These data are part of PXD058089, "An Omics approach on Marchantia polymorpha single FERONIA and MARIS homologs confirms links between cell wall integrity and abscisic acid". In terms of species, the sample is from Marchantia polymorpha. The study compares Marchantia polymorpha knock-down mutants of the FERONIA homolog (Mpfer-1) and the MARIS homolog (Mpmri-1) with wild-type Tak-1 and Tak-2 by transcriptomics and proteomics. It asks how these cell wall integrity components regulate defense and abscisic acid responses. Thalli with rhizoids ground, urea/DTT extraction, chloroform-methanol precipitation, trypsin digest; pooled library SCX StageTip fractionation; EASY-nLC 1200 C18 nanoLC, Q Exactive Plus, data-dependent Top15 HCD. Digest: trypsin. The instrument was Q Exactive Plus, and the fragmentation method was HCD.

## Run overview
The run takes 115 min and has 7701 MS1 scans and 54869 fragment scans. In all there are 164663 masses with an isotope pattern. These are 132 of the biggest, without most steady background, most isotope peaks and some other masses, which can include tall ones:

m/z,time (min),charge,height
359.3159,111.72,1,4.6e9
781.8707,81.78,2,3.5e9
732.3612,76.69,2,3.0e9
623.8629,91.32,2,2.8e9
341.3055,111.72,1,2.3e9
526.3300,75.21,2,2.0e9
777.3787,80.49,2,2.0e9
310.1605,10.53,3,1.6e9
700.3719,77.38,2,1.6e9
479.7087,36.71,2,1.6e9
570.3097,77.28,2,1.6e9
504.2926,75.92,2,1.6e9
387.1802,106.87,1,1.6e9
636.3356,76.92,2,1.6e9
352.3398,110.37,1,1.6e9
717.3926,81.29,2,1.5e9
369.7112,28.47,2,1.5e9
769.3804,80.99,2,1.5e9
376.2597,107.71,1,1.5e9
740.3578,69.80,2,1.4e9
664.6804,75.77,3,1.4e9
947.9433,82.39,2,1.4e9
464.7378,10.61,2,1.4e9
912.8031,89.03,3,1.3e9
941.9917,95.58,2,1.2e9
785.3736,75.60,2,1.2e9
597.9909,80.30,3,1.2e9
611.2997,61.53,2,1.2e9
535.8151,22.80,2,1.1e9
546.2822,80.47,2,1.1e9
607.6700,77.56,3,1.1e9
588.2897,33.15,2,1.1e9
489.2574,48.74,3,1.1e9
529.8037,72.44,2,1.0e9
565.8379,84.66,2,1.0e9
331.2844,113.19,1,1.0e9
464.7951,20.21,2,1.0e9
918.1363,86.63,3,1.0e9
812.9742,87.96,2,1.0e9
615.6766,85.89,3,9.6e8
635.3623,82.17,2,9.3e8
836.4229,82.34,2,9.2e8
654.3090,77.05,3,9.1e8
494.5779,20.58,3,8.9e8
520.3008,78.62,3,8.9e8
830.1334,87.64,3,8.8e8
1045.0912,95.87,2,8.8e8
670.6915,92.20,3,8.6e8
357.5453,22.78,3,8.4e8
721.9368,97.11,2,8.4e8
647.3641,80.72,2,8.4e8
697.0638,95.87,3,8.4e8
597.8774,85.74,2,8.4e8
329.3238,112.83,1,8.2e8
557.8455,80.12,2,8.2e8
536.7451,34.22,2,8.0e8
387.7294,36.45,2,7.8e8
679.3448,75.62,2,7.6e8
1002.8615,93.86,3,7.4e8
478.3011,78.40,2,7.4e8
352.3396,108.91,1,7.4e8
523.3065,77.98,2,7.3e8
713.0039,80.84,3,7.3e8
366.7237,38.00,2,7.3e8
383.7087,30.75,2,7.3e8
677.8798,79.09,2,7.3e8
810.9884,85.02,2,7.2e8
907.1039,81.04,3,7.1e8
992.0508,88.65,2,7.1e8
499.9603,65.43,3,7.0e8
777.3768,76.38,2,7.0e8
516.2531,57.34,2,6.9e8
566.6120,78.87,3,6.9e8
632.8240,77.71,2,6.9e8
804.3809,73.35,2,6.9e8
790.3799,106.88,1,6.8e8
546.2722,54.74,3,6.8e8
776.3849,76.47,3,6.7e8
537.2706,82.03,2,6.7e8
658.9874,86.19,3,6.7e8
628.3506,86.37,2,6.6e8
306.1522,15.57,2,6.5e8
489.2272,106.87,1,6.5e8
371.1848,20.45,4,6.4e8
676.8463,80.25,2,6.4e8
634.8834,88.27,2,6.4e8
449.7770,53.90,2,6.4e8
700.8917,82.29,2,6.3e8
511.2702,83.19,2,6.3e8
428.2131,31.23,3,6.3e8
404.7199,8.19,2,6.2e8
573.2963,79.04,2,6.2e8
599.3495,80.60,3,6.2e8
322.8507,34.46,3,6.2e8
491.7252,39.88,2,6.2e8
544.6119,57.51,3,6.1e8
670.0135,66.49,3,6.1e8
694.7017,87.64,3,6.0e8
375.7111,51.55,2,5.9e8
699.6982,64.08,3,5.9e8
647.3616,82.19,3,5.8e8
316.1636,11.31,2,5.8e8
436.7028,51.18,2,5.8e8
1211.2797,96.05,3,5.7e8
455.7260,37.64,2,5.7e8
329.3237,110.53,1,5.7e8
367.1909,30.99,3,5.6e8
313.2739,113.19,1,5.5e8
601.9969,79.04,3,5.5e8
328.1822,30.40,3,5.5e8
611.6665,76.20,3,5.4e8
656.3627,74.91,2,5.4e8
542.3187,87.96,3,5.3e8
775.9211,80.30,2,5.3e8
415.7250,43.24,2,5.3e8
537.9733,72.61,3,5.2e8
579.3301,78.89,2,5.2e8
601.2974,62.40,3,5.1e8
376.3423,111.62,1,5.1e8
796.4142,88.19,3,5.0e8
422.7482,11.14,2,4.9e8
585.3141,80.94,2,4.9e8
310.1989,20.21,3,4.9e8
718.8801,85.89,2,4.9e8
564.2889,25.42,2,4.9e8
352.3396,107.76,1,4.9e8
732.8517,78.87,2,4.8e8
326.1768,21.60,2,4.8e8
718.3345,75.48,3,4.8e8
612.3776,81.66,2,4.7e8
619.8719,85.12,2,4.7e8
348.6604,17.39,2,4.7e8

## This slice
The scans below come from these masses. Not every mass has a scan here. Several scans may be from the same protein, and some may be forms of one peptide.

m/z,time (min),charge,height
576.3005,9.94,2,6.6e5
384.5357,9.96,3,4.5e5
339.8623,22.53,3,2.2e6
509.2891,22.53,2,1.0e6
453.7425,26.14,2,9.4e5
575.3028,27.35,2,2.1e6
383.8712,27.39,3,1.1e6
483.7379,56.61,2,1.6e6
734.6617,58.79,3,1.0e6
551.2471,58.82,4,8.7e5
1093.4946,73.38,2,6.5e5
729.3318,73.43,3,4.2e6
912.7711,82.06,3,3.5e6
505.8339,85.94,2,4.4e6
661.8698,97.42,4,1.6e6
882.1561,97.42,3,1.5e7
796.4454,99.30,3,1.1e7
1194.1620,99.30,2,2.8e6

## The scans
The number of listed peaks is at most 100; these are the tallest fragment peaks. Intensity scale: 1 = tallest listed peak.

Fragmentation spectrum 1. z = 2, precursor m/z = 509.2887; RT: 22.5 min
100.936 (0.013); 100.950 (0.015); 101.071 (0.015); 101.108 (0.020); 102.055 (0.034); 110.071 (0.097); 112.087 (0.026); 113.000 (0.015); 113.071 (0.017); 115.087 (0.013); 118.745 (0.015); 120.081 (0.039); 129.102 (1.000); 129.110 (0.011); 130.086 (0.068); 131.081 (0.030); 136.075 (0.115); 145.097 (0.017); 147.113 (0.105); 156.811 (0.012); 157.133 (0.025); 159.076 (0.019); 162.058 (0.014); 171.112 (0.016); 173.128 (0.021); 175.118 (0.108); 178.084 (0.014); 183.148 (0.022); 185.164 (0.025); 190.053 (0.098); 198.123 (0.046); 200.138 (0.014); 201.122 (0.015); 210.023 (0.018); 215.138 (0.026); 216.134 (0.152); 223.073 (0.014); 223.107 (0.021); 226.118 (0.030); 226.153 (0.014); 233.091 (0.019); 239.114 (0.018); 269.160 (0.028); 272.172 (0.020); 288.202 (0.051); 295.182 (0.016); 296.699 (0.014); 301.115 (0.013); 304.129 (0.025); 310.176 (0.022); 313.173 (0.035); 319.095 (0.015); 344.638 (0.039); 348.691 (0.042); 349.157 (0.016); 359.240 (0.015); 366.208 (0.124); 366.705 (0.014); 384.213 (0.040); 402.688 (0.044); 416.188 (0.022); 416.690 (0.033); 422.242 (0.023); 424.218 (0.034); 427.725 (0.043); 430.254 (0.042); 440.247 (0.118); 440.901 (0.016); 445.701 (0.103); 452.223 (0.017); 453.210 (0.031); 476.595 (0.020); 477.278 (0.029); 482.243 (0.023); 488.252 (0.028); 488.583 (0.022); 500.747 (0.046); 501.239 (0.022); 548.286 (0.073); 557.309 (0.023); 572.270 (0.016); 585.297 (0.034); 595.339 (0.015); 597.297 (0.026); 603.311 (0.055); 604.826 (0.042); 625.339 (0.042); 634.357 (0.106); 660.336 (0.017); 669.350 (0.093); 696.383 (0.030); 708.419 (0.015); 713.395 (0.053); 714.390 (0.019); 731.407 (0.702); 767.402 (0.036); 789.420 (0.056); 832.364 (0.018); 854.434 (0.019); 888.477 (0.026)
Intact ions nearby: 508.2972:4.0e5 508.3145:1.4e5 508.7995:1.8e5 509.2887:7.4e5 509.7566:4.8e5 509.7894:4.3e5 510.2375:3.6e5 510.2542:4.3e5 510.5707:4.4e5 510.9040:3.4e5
Sequence: ASKPPINYK
Probability: 90%
Peak labels:
* 147.11 = y1+
* 310.18 = y2+
* 424.22 = y3+
* 634.36 = y5+
* 731.41 = y6+
* 366.21 = y6++
* 430.25 = y7++
* 159.08 = b2+
* 129.10 = y1-H2O+
* 130.09 = y1-NH3+
* 714.39 = y6-NH3+
* 854.43 = b8-NH3+
* 427.73 = b8-NH3++
* 131.08 = a2+
* 422.24 = internal-PPIN
* 488.25 = internal-PINY
* 101.11 = immonium K
* 136.08 = immonium Y

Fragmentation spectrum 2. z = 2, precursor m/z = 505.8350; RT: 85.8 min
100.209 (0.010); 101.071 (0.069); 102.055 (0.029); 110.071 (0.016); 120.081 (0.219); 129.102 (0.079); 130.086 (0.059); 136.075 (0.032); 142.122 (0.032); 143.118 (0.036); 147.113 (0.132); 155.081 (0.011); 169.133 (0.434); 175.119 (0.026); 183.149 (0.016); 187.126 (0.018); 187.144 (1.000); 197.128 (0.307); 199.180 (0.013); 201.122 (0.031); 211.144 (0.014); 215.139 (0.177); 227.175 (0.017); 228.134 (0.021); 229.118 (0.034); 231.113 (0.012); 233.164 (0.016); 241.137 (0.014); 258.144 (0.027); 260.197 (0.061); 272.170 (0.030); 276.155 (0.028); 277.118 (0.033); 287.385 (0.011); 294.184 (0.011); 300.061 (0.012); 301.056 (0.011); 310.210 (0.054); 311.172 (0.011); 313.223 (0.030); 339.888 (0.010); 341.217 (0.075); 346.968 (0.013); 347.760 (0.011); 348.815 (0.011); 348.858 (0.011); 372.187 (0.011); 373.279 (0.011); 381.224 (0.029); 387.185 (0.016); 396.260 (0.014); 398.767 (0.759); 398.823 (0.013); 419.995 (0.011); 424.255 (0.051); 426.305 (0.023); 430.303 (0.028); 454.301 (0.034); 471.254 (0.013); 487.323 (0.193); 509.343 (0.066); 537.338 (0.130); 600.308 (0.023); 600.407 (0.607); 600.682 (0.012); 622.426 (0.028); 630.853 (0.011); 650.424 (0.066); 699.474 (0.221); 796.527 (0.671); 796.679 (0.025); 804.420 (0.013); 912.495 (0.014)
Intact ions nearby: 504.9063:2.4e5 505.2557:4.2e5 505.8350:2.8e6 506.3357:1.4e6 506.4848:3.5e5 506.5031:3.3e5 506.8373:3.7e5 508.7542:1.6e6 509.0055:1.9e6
Sequence: TIPVIGGLLK
Probability: 99%
Peak labels:
* 147.11 = y1+
* 260.20 = y2+
* 373.28 = y3+
* 430.30 = y4+
* 487.32 = y5+
* 600.41 = y6+
* 699.47 = y7+
* 796.53 = y8+
* 398.77 = y8++
* 215.14 = b2+
* 129.10 = y1-H2O+
* 130.09 = y1-NH3+
* 197.13 = b2-H2O+
* 294.18 = b3-H2O+
* 187.14 = a2+
* 183.15 = internal-IP-CO
* 199.18 = internal-LL-CO
* 211.14 = internal-IP
* 227.18 = internal-LL
* 228.13 = internal-IGG
* 310.21 = internal-IPV
* 341.22 = internal-IGGL
* 424.26 = internal-PVIGG
* 537.34 = internal-PVIGGL

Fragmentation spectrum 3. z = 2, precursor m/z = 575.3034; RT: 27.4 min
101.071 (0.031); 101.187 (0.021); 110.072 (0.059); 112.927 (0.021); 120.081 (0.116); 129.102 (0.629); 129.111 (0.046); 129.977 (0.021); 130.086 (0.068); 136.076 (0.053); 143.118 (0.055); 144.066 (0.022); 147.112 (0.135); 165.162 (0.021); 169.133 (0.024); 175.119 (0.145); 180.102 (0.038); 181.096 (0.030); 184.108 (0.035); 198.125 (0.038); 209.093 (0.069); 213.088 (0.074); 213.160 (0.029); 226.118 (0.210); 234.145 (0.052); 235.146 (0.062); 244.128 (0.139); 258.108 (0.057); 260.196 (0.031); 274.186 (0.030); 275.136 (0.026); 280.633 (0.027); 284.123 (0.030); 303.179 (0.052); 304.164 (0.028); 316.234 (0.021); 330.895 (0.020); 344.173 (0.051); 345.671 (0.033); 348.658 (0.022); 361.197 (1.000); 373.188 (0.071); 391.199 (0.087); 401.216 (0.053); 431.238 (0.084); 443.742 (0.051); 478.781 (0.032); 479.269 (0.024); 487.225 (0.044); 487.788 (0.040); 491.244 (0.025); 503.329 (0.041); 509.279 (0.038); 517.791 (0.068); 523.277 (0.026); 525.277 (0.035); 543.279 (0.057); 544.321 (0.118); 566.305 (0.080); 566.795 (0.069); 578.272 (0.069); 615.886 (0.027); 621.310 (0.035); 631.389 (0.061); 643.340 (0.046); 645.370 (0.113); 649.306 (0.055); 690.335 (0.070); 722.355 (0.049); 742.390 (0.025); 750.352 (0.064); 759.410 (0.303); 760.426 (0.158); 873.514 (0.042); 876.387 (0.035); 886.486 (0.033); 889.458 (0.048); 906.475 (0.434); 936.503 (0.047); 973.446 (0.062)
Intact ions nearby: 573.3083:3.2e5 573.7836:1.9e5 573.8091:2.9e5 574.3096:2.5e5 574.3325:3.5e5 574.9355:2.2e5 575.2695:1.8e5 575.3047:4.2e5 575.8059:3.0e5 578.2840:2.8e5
Sequence: DKFNTLQQR
Probability: 99%
Peak labels:
* 175.12 = y1+
* 303.18 = y2+
* 431.24 = y3+
* 544.32 = y4+
* 645.37 = y5+
* 759.41 = y6+
* 906.48 = y7+
* 517.79 = y8++
* 244.13 = b2+
* 391.20 = b3+
* 742.39 = y6-NH3+
* 889.46 = y7-NH3+
* 509.28 = y8-NH3++
* 226.12 = b2-H2O+
* 373.19 = b3-H2O+
* 487.23 = b4-H2O+
* 566.31 = prec-H2O++
* 566.80 = prec-NH3++
* 101.07 = immonium Q
* 120.08 = immonium F

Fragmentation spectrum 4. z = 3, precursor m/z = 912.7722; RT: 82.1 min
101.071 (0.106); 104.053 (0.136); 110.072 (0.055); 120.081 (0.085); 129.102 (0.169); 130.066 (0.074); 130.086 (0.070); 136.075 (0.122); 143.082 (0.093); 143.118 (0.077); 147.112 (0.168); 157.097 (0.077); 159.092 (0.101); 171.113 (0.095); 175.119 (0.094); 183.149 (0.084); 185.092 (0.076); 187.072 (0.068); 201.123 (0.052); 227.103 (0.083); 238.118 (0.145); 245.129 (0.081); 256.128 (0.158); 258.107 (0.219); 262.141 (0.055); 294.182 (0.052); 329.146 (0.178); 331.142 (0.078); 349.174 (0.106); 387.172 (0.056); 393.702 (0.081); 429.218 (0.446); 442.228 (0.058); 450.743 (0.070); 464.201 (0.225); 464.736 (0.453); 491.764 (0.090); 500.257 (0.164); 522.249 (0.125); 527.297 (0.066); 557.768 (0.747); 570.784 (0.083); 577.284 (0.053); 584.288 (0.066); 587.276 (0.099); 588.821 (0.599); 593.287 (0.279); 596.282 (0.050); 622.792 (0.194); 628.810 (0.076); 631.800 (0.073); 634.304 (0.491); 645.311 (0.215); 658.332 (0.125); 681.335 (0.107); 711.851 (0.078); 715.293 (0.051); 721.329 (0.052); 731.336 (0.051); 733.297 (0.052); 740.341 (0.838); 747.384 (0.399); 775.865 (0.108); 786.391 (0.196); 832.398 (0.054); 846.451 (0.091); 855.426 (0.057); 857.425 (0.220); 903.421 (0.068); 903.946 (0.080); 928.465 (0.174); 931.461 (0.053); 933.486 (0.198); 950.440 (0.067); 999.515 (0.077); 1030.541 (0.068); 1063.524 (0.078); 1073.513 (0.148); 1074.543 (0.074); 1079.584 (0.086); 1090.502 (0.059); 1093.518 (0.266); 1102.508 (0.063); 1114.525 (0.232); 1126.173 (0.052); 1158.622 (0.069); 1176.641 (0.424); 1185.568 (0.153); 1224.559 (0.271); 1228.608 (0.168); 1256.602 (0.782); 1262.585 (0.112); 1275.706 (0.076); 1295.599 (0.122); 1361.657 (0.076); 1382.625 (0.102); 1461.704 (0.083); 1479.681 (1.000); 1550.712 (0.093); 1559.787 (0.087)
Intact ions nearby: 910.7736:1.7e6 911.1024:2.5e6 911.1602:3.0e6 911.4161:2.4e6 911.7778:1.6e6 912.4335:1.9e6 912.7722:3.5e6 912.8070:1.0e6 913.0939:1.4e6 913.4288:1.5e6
Sequence: LRGEAMQAAADAAPSAMC[Carbamidomethyl]SVIGLDSDK with an M+1 precursor
Probability: 90%
Peak labels:
* 147.11 = y1+
* 262.14 = y2+
* 349.17 = y3+
* 464.20 = y4+
* 577.28 = y5+
* 634.30 = y6+
* 747.38 = y7+
* 846.45 = y8+
* 933.49 = y9+
* 1093.52 = y10+
* 1224.56 = y11+
* 1295.60 = y12+
* 1382.63 = y13+
* 1479.68 = y14+
* 740.34 = y14++
* 1550.71 = y15+
* 775.87 = y15++
* 527.30 = b5+
* 658.33 = b6+
* 786.39 = b7+
* 393.70 = b7++
* 857.43 = b8+
* 429.22 = b8++
* 928.47 = b9+
* 464.74 = b9++
* 999.52 = b10+
* 500.26 = b10++
* 1114.53 = b11+
* 557.77 = b11++
* 1185.57 = b12+
* 593.29 = b12++
* 1256.60 = b13+
* 628.81 = b13++
* 129.10 = y1-H2O+
* 130.09 = y1-NH3+
* 731.34 = y14-H2O++
* 584.29 = b12-H2O++
* 711.85 = b15-H2O++
* 1228.61 = a13+
* 143.08 = internal-AA
* 143.12 = internal-IG-CO
* 157.10 = internal-PS-CO
* 171.11 = internal-IG
* 185.09 = internal-PS
* 187.07 = internal-GE
* 238.12 = internal-APS-H2O
* 256.13 = internal-APS
* 258.11 = internal-GEA
* 329.15 = internal-AAAD
* 331.14 = internal-AMQ
* 387.17 = internal-PSAM
* 101.07 = immonium Q
* 104.05 = immonium M

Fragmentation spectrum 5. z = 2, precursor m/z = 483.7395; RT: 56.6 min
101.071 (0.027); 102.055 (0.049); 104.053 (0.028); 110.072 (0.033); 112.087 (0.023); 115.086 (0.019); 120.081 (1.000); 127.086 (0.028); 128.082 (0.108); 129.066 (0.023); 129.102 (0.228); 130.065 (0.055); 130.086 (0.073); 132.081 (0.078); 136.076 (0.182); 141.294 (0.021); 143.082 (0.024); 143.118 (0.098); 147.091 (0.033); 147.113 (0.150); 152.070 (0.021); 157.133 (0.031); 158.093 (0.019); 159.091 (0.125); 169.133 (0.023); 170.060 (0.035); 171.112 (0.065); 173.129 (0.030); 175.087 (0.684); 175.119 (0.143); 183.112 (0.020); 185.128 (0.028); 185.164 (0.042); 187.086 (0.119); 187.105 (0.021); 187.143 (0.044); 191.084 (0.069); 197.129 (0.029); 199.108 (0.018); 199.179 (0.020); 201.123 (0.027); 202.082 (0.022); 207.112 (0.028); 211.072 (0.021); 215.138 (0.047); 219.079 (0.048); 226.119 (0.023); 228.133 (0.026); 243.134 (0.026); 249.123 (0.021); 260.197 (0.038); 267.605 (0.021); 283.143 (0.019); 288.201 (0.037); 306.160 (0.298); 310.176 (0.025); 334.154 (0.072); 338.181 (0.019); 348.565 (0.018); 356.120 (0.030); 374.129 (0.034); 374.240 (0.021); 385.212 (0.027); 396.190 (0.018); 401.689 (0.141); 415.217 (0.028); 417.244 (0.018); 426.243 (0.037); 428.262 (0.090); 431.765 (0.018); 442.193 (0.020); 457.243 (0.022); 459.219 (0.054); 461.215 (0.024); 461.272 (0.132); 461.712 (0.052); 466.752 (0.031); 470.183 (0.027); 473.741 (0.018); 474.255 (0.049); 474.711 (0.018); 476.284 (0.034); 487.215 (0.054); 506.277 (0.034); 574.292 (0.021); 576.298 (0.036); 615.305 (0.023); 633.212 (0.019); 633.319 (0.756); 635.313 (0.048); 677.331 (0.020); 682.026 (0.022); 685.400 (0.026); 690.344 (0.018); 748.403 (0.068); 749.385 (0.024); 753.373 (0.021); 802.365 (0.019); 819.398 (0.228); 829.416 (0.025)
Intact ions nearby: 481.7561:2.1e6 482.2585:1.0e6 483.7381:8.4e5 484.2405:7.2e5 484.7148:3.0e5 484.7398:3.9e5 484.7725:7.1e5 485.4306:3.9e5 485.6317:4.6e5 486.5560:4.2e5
Sequence: FWGDSNLK
Probability: 98%
Peak labels:
* 147.11 = y1+
* 260.20 = y2+
* 374.24 = y3+
* 461.27 = y4+
* 576.30 = y5+
* 633.32 = y6+
* 819.40 = y7+
* 334.15 = b2+
* 129.10 = y1-H2O+
* 130.09 = y1-NH3+
* 615.31 = y6-H2O+
* 401.69 = y7-NH3++
* 306.16 = a2+
* 202.08 = internal-SN
* 228.13 = internal-NL
* 374.13 = internal-GDSN
* 120.08 = immonium F
* 159.09 = immonium W

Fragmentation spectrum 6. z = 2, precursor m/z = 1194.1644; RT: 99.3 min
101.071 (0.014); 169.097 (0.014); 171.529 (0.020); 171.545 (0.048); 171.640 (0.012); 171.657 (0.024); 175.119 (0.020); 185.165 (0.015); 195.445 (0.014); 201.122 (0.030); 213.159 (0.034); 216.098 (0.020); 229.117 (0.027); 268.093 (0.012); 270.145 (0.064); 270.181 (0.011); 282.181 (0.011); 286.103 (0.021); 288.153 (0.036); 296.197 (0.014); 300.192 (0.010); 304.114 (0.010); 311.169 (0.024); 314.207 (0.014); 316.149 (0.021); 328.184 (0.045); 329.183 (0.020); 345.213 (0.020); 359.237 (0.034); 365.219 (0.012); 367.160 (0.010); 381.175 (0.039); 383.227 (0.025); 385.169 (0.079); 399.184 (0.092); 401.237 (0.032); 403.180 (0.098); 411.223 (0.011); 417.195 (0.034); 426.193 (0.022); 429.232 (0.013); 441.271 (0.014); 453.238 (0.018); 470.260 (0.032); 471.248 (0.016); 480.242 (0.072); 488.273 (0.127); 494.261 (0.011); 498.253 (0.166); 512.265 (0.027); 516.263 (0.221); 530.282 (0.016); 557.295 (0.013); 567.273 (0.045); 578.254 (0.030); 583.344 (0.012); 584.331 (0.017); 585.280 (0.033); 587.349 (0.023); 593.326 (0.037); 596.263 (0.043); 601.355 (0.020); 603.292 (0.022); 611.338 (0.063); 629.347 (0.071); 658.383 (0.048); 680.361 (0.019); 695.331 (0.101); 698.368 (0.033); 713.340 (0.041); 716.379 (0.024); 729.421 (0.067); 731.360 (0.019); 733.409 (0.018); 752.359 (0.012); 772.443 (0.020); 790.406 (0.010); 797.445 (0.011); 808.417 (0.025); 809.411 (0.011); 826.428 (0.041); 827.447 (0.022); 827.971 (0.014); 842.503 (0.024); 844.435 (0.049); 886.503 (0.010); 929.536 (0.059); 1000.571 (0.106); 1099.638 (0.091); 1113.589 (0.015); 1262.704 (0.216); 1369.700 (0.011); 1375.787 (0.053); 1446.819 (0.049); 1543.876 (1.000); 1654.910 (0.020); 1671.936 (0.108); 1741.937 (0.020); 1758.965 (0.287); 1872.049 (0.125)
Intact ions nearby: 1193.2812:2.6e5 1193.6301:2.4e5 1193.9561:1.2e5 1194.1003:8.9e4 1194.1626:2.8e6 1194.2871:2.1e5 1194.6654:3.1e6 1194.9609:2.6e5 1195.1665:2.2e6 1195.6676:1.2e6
Sequence: LDSTVISQPAIYVASLAAVEALR
Probability: 99%
Peak labels:
* 175.12 = y1+
* 359.24 = y3+
* 587.35 = y5+
* 658.38 = y6+
* 729.42 = y7+
* 842.50 = y8+
* 929.54 = y9+
* 1000.57 = y10+
* 1099.64 = y11+
* 1262.70 = y12+
* 1375.79 = y13+
* 1446.82 = y14+
* 1543.88 = y15+
* 772.44 = y15++
* 1671.94 = y16+
* 1758.97 = y17+
* 1872.05 = y18+
* 229.12 = b2+
* 316.15 = b3+
* 417.20 = b4+
* 516.26 = b5+
* 629.35 = b6+
* 716.38 = b7+
* 844.44 = b8+
* 471.25 = y4-NH3+
* 1654.91 = y16-NH3+
* 1741.94 = y17-NH3+
* 399.18 = b4-H2O+
* 498.25 = b5-H2O+
* 611.34 = b6-H2O+
* 698.37 = b7-H2O+
* 826.43 = b8-H2O+
* 201.12 = a2+
* 288.15 = a3+
* 601.36 = a6+
* 169.10 = internal-PA
* 185.17 = internal-VI-CO
* 213.16 = internal-VI
* 216.10 = internal-SQ
* 282.18 = internal-PAI
* 286.10 = internal-DST-H2O
* 296.20 = internal-TVI-H2O
* 300.19 = internal-VIS
* 304.11 = internal-DST
* 314.21 = internal-TVI
* 401.24 = internal-STVI
* 403.18 = internal-DSTV
* 101.07 = immonium Q

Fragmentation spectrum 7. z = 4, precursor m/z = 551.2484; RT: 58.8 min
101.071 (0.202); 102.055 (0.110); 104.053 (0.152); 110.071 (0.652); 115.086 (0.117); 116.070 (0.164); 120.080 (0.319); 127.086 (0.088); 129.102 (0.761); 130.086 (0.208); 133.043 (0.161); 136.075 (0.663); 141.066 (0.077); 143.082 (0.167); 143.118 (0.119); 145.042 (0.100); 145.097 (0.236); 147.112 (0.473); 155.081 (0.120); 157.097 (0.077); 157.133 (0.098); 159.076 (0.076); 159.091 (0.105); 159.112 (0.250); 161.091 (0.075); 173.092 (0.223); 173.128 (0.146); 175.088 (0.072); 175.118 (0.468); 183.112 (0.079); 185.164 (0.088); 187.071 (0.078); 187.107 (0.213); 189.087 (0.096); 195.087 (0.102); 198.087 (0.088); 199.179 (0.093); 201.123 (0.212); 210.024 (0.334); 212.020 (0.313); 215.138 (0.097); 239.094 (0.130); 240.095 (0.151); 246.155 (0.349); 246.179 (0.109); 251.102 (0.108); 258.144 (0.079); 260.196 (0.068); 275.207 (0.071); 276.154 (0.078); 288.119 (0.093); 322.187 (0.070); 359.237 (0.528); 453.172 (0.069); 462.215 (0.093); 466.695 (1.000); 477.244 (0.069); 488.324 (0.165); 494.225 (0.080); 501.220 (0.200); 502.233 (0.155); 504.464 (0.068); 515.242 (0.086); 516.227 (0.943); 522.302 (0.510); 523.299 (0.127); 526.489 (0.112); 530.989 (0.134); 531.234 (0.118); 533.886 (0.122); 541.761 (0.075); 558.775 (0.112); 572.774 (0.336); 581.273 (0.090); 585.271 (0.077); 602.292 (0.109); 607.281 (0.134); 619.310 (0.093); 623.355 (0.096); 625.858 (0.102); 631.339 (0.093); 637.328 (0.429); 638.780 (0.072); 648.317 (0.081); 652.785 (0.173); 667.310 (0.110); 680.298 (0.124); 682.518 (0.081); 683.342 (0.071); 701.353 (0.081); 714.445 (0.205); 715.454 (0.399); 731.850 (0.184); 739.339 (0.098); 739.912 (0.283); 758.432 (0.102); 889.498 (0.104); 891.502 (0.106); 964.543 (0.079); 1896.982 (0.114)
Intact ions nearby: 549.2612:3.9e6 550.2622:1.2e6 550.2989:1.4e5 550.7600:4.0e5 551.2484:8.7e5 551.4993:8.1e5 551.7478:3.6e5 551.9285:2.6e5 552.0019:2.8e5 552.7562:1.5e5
Sequence: HGEELNHDVIC[Carbamidomethyl]NM[Oxidation]DYLAR
Probability: 99%
Peak labels:
* 175.12 = y1+
* 246.16 = y2+
* 359.24 = y3+
* 522.30 = y4+
* 637.33 = y5+
* 195.09 = b2+
* 453.17 = b4+
* 680.30 = b6+
* 466.70 = b8++
* 516.23 = b9++
* 572.77 = b10++
* 652.79 = b11++
* 102.06 = immonium E
* 104.05 = immonium M
* 110.07 = immonium H
* 133.04 = immonium C(cam)
* 136.08 = immonium Y

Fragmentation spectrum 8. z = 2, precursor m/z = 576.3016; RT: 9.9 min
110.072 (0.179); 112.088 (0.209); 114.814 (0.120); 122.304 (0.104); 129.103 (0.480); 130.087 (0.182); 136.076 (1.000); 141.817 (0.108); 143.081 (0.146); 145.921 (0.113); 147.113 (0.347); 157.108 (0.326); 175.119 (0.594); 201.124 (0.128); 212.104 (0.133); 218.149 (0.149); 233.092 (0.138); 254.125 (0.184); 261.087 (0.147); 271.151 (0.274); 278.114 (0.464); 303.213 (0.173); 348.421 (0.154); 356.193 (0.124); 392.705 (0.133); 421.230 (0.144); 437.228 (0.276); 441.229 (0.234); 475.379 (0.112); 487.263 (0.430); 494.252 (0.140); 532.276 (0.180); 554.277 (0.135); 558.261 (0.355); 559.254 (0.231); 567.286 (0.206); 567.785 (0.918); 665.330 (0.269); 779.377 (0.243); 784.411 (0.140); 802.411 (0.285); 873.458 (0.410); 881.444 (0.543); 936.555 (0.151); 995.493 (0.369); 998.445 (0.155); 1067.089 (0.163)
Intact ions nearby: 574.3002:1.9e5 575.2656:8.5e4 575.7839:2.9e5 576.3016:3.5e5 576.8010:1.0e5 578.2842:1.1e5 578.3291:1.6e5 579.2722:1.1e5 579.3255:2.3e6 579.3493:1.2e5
Sequence: RNPPAENPTR
Probability: 99%
Peak labels:
* 175.12 = y1+
* 487.26 = y4+
* 392.71 = y7++
* 881.44 = y8+
* 441.23 = y8++
* 995.49 = y9+
* 271.15 = b2+
* 665.33 = b6+
* 779.38 = b7+
* 157.11 = y1-H2O+
* 356.19 = y3-NH3+
* 254.13 = b2-NH3+
* 567.29 = prec-H2O++
* 567.79 = prec-NH3++
* 112.09 = immonium R-NH3

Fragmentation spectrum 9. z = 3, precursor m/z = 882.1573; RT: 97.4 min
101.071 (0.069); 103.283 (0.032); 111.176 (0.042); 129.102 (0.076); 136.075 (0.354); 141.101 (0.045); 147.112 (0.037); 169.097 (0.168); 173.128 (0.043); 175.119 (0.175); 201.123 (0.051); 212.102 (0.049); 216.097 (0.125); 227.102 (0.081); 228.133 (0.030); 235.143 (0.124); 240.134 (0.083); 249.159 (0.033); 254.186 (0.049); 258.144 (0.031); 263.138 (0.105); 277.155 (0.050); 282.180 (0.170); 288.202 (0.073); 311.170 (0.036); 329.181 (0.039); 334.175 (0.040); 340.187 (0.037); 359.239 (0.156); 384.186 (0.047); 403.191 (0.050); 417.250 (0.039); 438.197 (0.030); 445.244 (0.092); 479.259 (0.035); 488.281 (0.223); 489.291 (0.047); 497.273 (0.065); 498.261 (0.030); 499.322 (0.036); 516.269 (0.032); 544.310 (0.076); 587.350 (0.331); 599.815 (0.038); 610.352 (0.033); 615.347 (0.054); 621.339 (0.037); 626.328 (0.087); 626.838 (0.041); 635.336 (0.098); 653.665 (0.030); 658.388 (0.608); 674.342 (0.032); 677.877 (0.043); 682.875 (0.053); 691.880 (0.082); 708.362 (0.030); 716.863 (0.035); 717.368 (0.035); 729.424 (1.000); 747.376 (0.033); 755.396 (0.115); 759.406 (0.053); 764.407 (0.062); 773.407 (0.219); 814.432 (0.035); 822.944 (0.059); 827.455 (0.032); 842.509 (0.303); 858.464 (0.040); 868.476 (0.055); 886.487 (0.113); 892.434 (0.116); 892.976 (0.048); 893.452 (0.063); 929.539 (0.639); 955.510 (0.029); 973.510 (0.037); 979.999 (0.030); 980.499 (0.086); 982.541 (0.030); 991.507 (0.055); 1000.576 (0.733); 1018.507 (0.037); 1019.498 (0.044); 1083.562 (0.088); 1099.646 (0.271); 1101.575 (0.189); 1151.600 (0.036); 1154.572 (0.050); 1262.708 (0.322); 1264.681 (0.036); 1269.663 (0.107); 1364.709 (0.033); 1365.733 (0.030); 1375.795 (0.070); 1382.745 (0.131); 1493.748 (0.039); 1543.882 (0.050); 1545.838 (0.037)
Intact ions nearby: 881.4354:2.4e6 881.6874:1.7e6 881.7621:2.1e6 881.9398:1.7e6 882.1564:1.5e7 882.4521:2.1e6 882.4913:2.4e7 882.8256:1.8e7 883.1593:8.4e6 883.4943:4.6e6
Against scan 6, the neutral mass is about 257.14 Da heavier. The peaks in common include scan 6's y7+, y8+, y9+, y10+, y11+, y12+, y13+ and y15+. Shifted by that mass: scan 6's b5+ to 773.41 (b7+ here), b6+ to 886.49 (b8+ here), b7+ to 973.51 (b9+ here), b8+ to 1101.58 (b10+ here).
Sequence: EKLDSTVISQPAIYVASLAAVEALR
Probability: 99%
Peak labels:
* 175.12 = y1+
* 288.20 = y2+
* 359.24 = y3+
* 488.28 = y4+
* 587.35 = y5+
* 658.39 = y6+
* 729.42 = y7+
* 842.51 = y8+
* 929.54 = y9+
* 1000.58 = y10+
* 1099.65 = y11+
* 1262.71 = y12+
* 1375.80 = y13+
* 1543.88 = y15+
* 258.14 = b2+
* 773.41 = b7+
* 886.49 = b8+
* 973.51 = b9+
* 1101.58 = b10+
* 599.82 = b11++
* 1269.66 = b12+
* 635.34 = b12++
* 1382.75 = b13+
* 691.88 = b13++
* 822.94 = b15++
* 858.46 = b16++
* 240.13 = b2-H2O+
* 755.40 = b7-H2O+
* 868.48 = b8-H2O+
* 955.51 = b9-H2O+
* 1083.56 = b10-H2O+
* 626.33 = b12-H2O++
* 1365.73 = b13-NH3+
* 682.88 = b13-H2O++
* 764.41 = b14-H2O++
* 814.43 = b15-NH3++
* 892.98 = b17-H2O++
* 141.10 = internal-PA-CO
* 169.10 = internal-PA
* 173.13 = internal-TV-CO
* 201.12 = internal-TV
* 216.10 = internal-SQ
* 235.14 = internal-YV-CO
* 249.16 = internal-IY-CO
* 263.14 = internal-YV
* 277.16 = internal-IY
* 282.18 = internal-PAI
* 311.17 = internal-ISQ-H2O
* 329.18 = internal-ISQ
* 334.18 = internal-YVA
* 384.19 = internal-SQPA
* 445.24 = internal-PAIY
* 544.31 = internal-PAIYV
* 615.35 = internal-PAIYVA
* 101.07 = immonium Q
* 136.08 = immonium Y

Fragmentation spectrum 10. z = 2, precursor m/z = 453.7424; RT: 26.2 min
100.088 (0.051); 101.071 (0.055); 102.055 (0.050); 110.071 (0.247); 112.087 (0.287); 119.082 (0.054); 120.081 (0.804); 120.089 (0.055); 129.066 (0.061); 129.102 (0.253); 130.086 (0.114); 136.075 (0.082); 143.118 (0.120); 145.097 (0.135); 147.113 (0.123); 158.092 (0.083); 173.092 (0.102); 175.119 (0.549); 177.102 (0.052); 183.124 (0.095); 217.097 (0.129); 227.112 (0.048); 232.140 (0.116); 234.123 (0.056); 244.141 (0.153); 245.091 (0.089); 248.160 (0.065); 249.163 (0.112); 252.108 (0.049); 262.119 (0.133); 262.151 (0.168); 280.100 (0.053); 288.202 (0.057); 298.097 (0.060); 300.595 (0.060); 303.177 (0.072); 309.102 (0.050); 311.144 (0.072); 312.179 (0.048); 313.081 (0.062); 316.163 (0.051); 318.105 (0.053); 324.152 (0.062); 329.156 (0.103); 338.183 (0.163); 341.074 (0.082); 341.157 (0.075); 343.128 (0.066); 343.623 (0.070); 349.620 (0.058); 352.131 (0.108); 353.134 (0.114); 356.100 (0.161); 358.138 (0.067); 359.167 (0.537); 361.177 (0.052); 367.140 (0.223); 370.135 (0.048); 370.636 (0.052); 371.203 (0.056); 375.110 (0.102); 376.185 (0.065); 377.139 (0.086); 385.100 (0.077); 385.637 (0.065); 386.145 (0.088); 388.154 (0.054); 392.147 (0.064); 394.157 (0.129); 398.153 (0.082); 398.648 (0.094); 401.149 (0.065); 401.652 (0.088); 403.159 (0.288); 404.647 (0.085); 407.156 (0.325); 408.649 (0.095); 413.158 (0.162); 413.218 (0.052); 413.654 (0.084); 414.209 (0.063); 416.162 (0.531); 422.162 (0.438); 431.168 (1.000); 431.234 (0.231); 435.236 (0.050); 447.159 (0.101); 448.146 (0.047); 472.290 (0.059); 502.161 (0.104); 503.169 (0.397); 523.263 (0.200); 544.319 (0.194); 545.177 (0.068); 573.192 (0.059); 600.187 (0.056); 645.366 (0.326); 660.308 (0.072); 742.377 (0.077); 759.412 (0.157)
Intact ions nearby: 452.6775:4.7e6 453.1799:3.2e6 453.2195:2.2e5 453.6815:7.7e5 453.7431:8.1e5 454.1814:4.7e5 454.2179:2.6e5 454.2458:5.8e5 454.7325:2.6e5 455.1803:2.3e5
Compared with scan 3, the neutral mass is about 243.12 Da lighter. The peaks in common include scan 3's y1+, y2+, y3+, y4+, y5+ and y6+.
Sequence: FNTLQQR
Probability: 99%
Peak labels:
* 175.12 = y1+
* 303.18 = y2+
* 431.23 = y3+
* 544.32 = y4+
* 645.37 = y5+
* 759.41 = y6+
* 262.12 = b2+
* 158.09 = y1-NH3+
* 414.21 = y3-NH3+
* 742.38 = y6-NH3+
* 371.20 = y6-H2O++
* 245.09 = b2-NH3+
* 234.12 = a2+
* 101.07 = immonium Q
* 112.09 = immonium R-NH3
* 120.08 = immonium F

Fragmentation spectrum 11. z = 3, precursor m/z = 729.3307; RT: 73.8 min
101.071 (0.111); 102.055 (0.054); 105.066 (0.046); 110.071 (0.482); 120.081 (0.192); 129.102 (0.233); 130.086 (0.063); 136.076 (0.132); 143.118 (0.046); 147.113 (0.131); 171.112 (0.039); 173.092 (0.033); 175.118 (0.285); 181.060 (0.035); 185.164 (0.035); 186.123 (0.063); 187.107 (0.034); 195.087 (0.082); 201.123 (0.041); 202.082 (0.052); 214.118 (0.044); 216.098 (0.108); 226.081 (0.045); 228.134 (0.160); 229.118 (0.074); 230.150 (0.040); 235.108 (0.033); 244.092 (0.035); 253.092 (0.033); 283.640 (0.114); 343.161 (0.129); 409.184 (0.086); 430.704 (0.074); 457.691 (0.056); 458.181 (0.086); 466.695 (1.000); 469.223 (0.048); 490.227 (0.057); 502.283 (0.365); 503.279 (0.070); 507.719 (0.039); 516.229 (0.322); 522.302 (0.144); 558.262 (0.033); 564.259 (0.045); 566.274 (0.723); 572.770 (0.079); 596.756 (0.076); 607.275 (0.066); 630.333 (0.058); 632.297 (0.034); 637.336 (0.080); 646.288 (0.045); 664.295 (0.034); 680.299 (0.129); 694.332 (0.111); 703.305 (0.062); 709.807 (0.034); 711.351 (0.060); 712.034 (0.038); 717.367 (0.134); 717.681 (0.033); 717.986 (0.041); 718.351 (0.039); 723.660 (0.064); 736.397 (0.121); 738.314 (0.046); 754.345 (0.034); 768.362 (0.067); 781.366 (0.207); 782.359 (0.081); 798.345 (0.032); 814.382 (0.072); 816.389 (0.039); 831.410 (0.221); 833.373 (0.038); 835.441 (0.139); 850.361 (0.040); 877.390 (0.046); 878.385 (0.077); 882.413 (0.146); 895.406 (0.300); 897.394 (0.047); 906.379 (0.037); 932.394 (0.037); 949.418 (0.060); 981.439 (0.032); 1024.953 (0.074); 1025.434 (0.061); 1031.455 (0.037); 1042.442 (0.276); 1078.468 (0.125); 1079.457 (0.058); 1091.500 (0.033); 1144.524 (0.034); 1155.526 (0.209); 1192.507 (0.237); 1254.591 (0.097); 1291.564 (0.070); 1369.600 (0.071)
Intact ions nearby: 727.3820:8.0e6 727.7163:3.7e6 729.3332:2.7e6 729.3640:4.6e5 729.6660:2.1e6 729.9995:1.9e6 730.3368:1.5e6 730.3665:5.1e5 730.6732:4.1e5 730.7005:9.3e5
Compared with scan 7, this peptide measures about 15.99 Da lighter. Shared peaks include that scan's b2+, b6+, b8++, b9++, b10++, y1+, y4+ and y5+.
Sequence: HGEELNHDVIC[Carbamidomethyl]NMDYLAR
Probability: 99%
Peak labels:
* 175.12 = y1+
* 522.30 = y4+
* 637.34 = y5+
* 768.36 = y6+
* 882.41 = y7+
* 1042.44 = y8+
* 1155.53 = y9+
* 1254.59 = y10+
* 1024.95 = y17++
* 195.09 = b2+
* 680.30 = b6+
* 409.18 = b7++
* 932.39 = b8+
* 466.70 = b8++
* 1031.46 = b9+
* 516.23 = b9++
* 1144.52 = b10+
* 572.77 = b10++
* 709.81 = b12++
* 457.69 = b8-H2O++
* 458.18 = b8-NH3++
* 507.72 = b9-NH3++
* 564.26 = b10-NH3++
* 723.66 = prec-NH3+++
* 102.06 = immonium E
* 110.07 = immonium H
* 136.08 = immonium Y

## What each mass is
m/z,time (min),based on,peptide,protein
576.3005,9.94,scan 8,RNPPAENPTR,PH domain-containing protein (A0A176WR14)
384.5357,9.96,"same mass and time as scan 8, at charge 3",RNPPAENPTR,PH domain-containing protein (A0A176WR14)
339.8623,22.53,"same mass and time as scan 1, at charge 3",ASKPPINYK,PH domain-containing protein (A0A176WR14)
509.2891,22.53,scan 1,ASKPPINYK,PH domain-containing protein (A0A176WR14)
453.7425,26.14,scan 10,FNTLQQR,PH domain-containing protein (A0A176WR14)
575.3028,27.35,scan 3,DKFNTLQQR,PH domain-containing protein (A0A176WR14)
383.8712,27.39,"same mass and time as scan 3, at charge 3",DKFNTLQQR,PH domain-containing protein (A0A176WR14)
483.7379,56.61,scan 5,FWGDSNLK,PH domain-containing protein (A0A176WR14)
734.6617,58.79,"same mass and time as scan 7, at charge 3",HGEELNHDVIC[Carbamidomethyl]NM[Oxidation]DYLAR,sterol 14alpha-demethylase (A0A176VPB2)
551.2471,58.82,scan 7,HGEELNHDVIC[Carbamidomethyl]NM[Oxidation]DYLAR,sterol 14alpha-demethylase (A0A176VPB2)
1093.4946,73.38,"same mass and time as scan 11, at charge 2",HGEELNHDVIC[Carbamidomethyl]NMDYLAR,sterol 14alpha-demethylase (A0A176VPB2)
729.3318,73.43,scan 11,HGEELNHDVIC[Carbamidomethyl]NMDYLAR,sterol 14alpha-demethylase (A0A176VPB2)
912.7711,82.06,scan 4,LRGEAMQAAADAAPSAMC[Carbamidomethyl]SVIGLDSDK with an M+1 precursor,Malonyl-CoA:ACP transacylase (MAT) domain-containing protein (A0A176VNC4)
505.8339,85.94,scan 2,TIPVIGGLLK,sterol 14alpha-demethylase (A0A176VPB2)
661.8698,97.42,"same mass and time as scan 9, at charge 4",EKLDSTVISQPAIYVASLAAVEALR,Malonyl-CoA:ACP transacylase (MAT) domain-containing protein (A0A176VNC4)
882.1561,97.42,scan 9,EKLDSTVISQPAIYVASLAAVEALR,Malonyl-CoA:ACP transacylase (MAT) domain-containing protein (A0A176VNC4)
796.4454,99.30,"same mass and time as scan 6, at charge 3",LDSTVISQPAIYVASLAAVEALR,Malonyl-CoA:ACP transacylase (MAT) domain-containing protein (A0A176VNC4)
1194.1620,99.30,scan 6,LDSTVISQPAIYVASLAAVEALR,Malonyl-CoA:ACP transacylase (MAT) domain-containing protein (A0A176VNC4)

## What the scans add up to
- Scans 1, 3, 5, 8 and 10: 5 peptides of PH domain-containing protein (AXG93_2528s1070, A0A176WR14). These scans cover residues 40-48, 357-365, 560-567 and 694-703 of its 814 residues.
- Scans 2, 7 and 11: 2 peptides of sterol 14alpha-demethylase (AXG93_2035s1310, A0A176VPB2). These scans cover residues 43-52 and 323-340 of its 499 residues.
- Scans 4, 6 and 9: 3 peptides of Malonyl-CoA:ACP transacylase (MAT) domain-containing protein (AXG93_2550s1400, A0A176VNC4). These scans cover residues 134-158 and 201-227 of its 392 residues.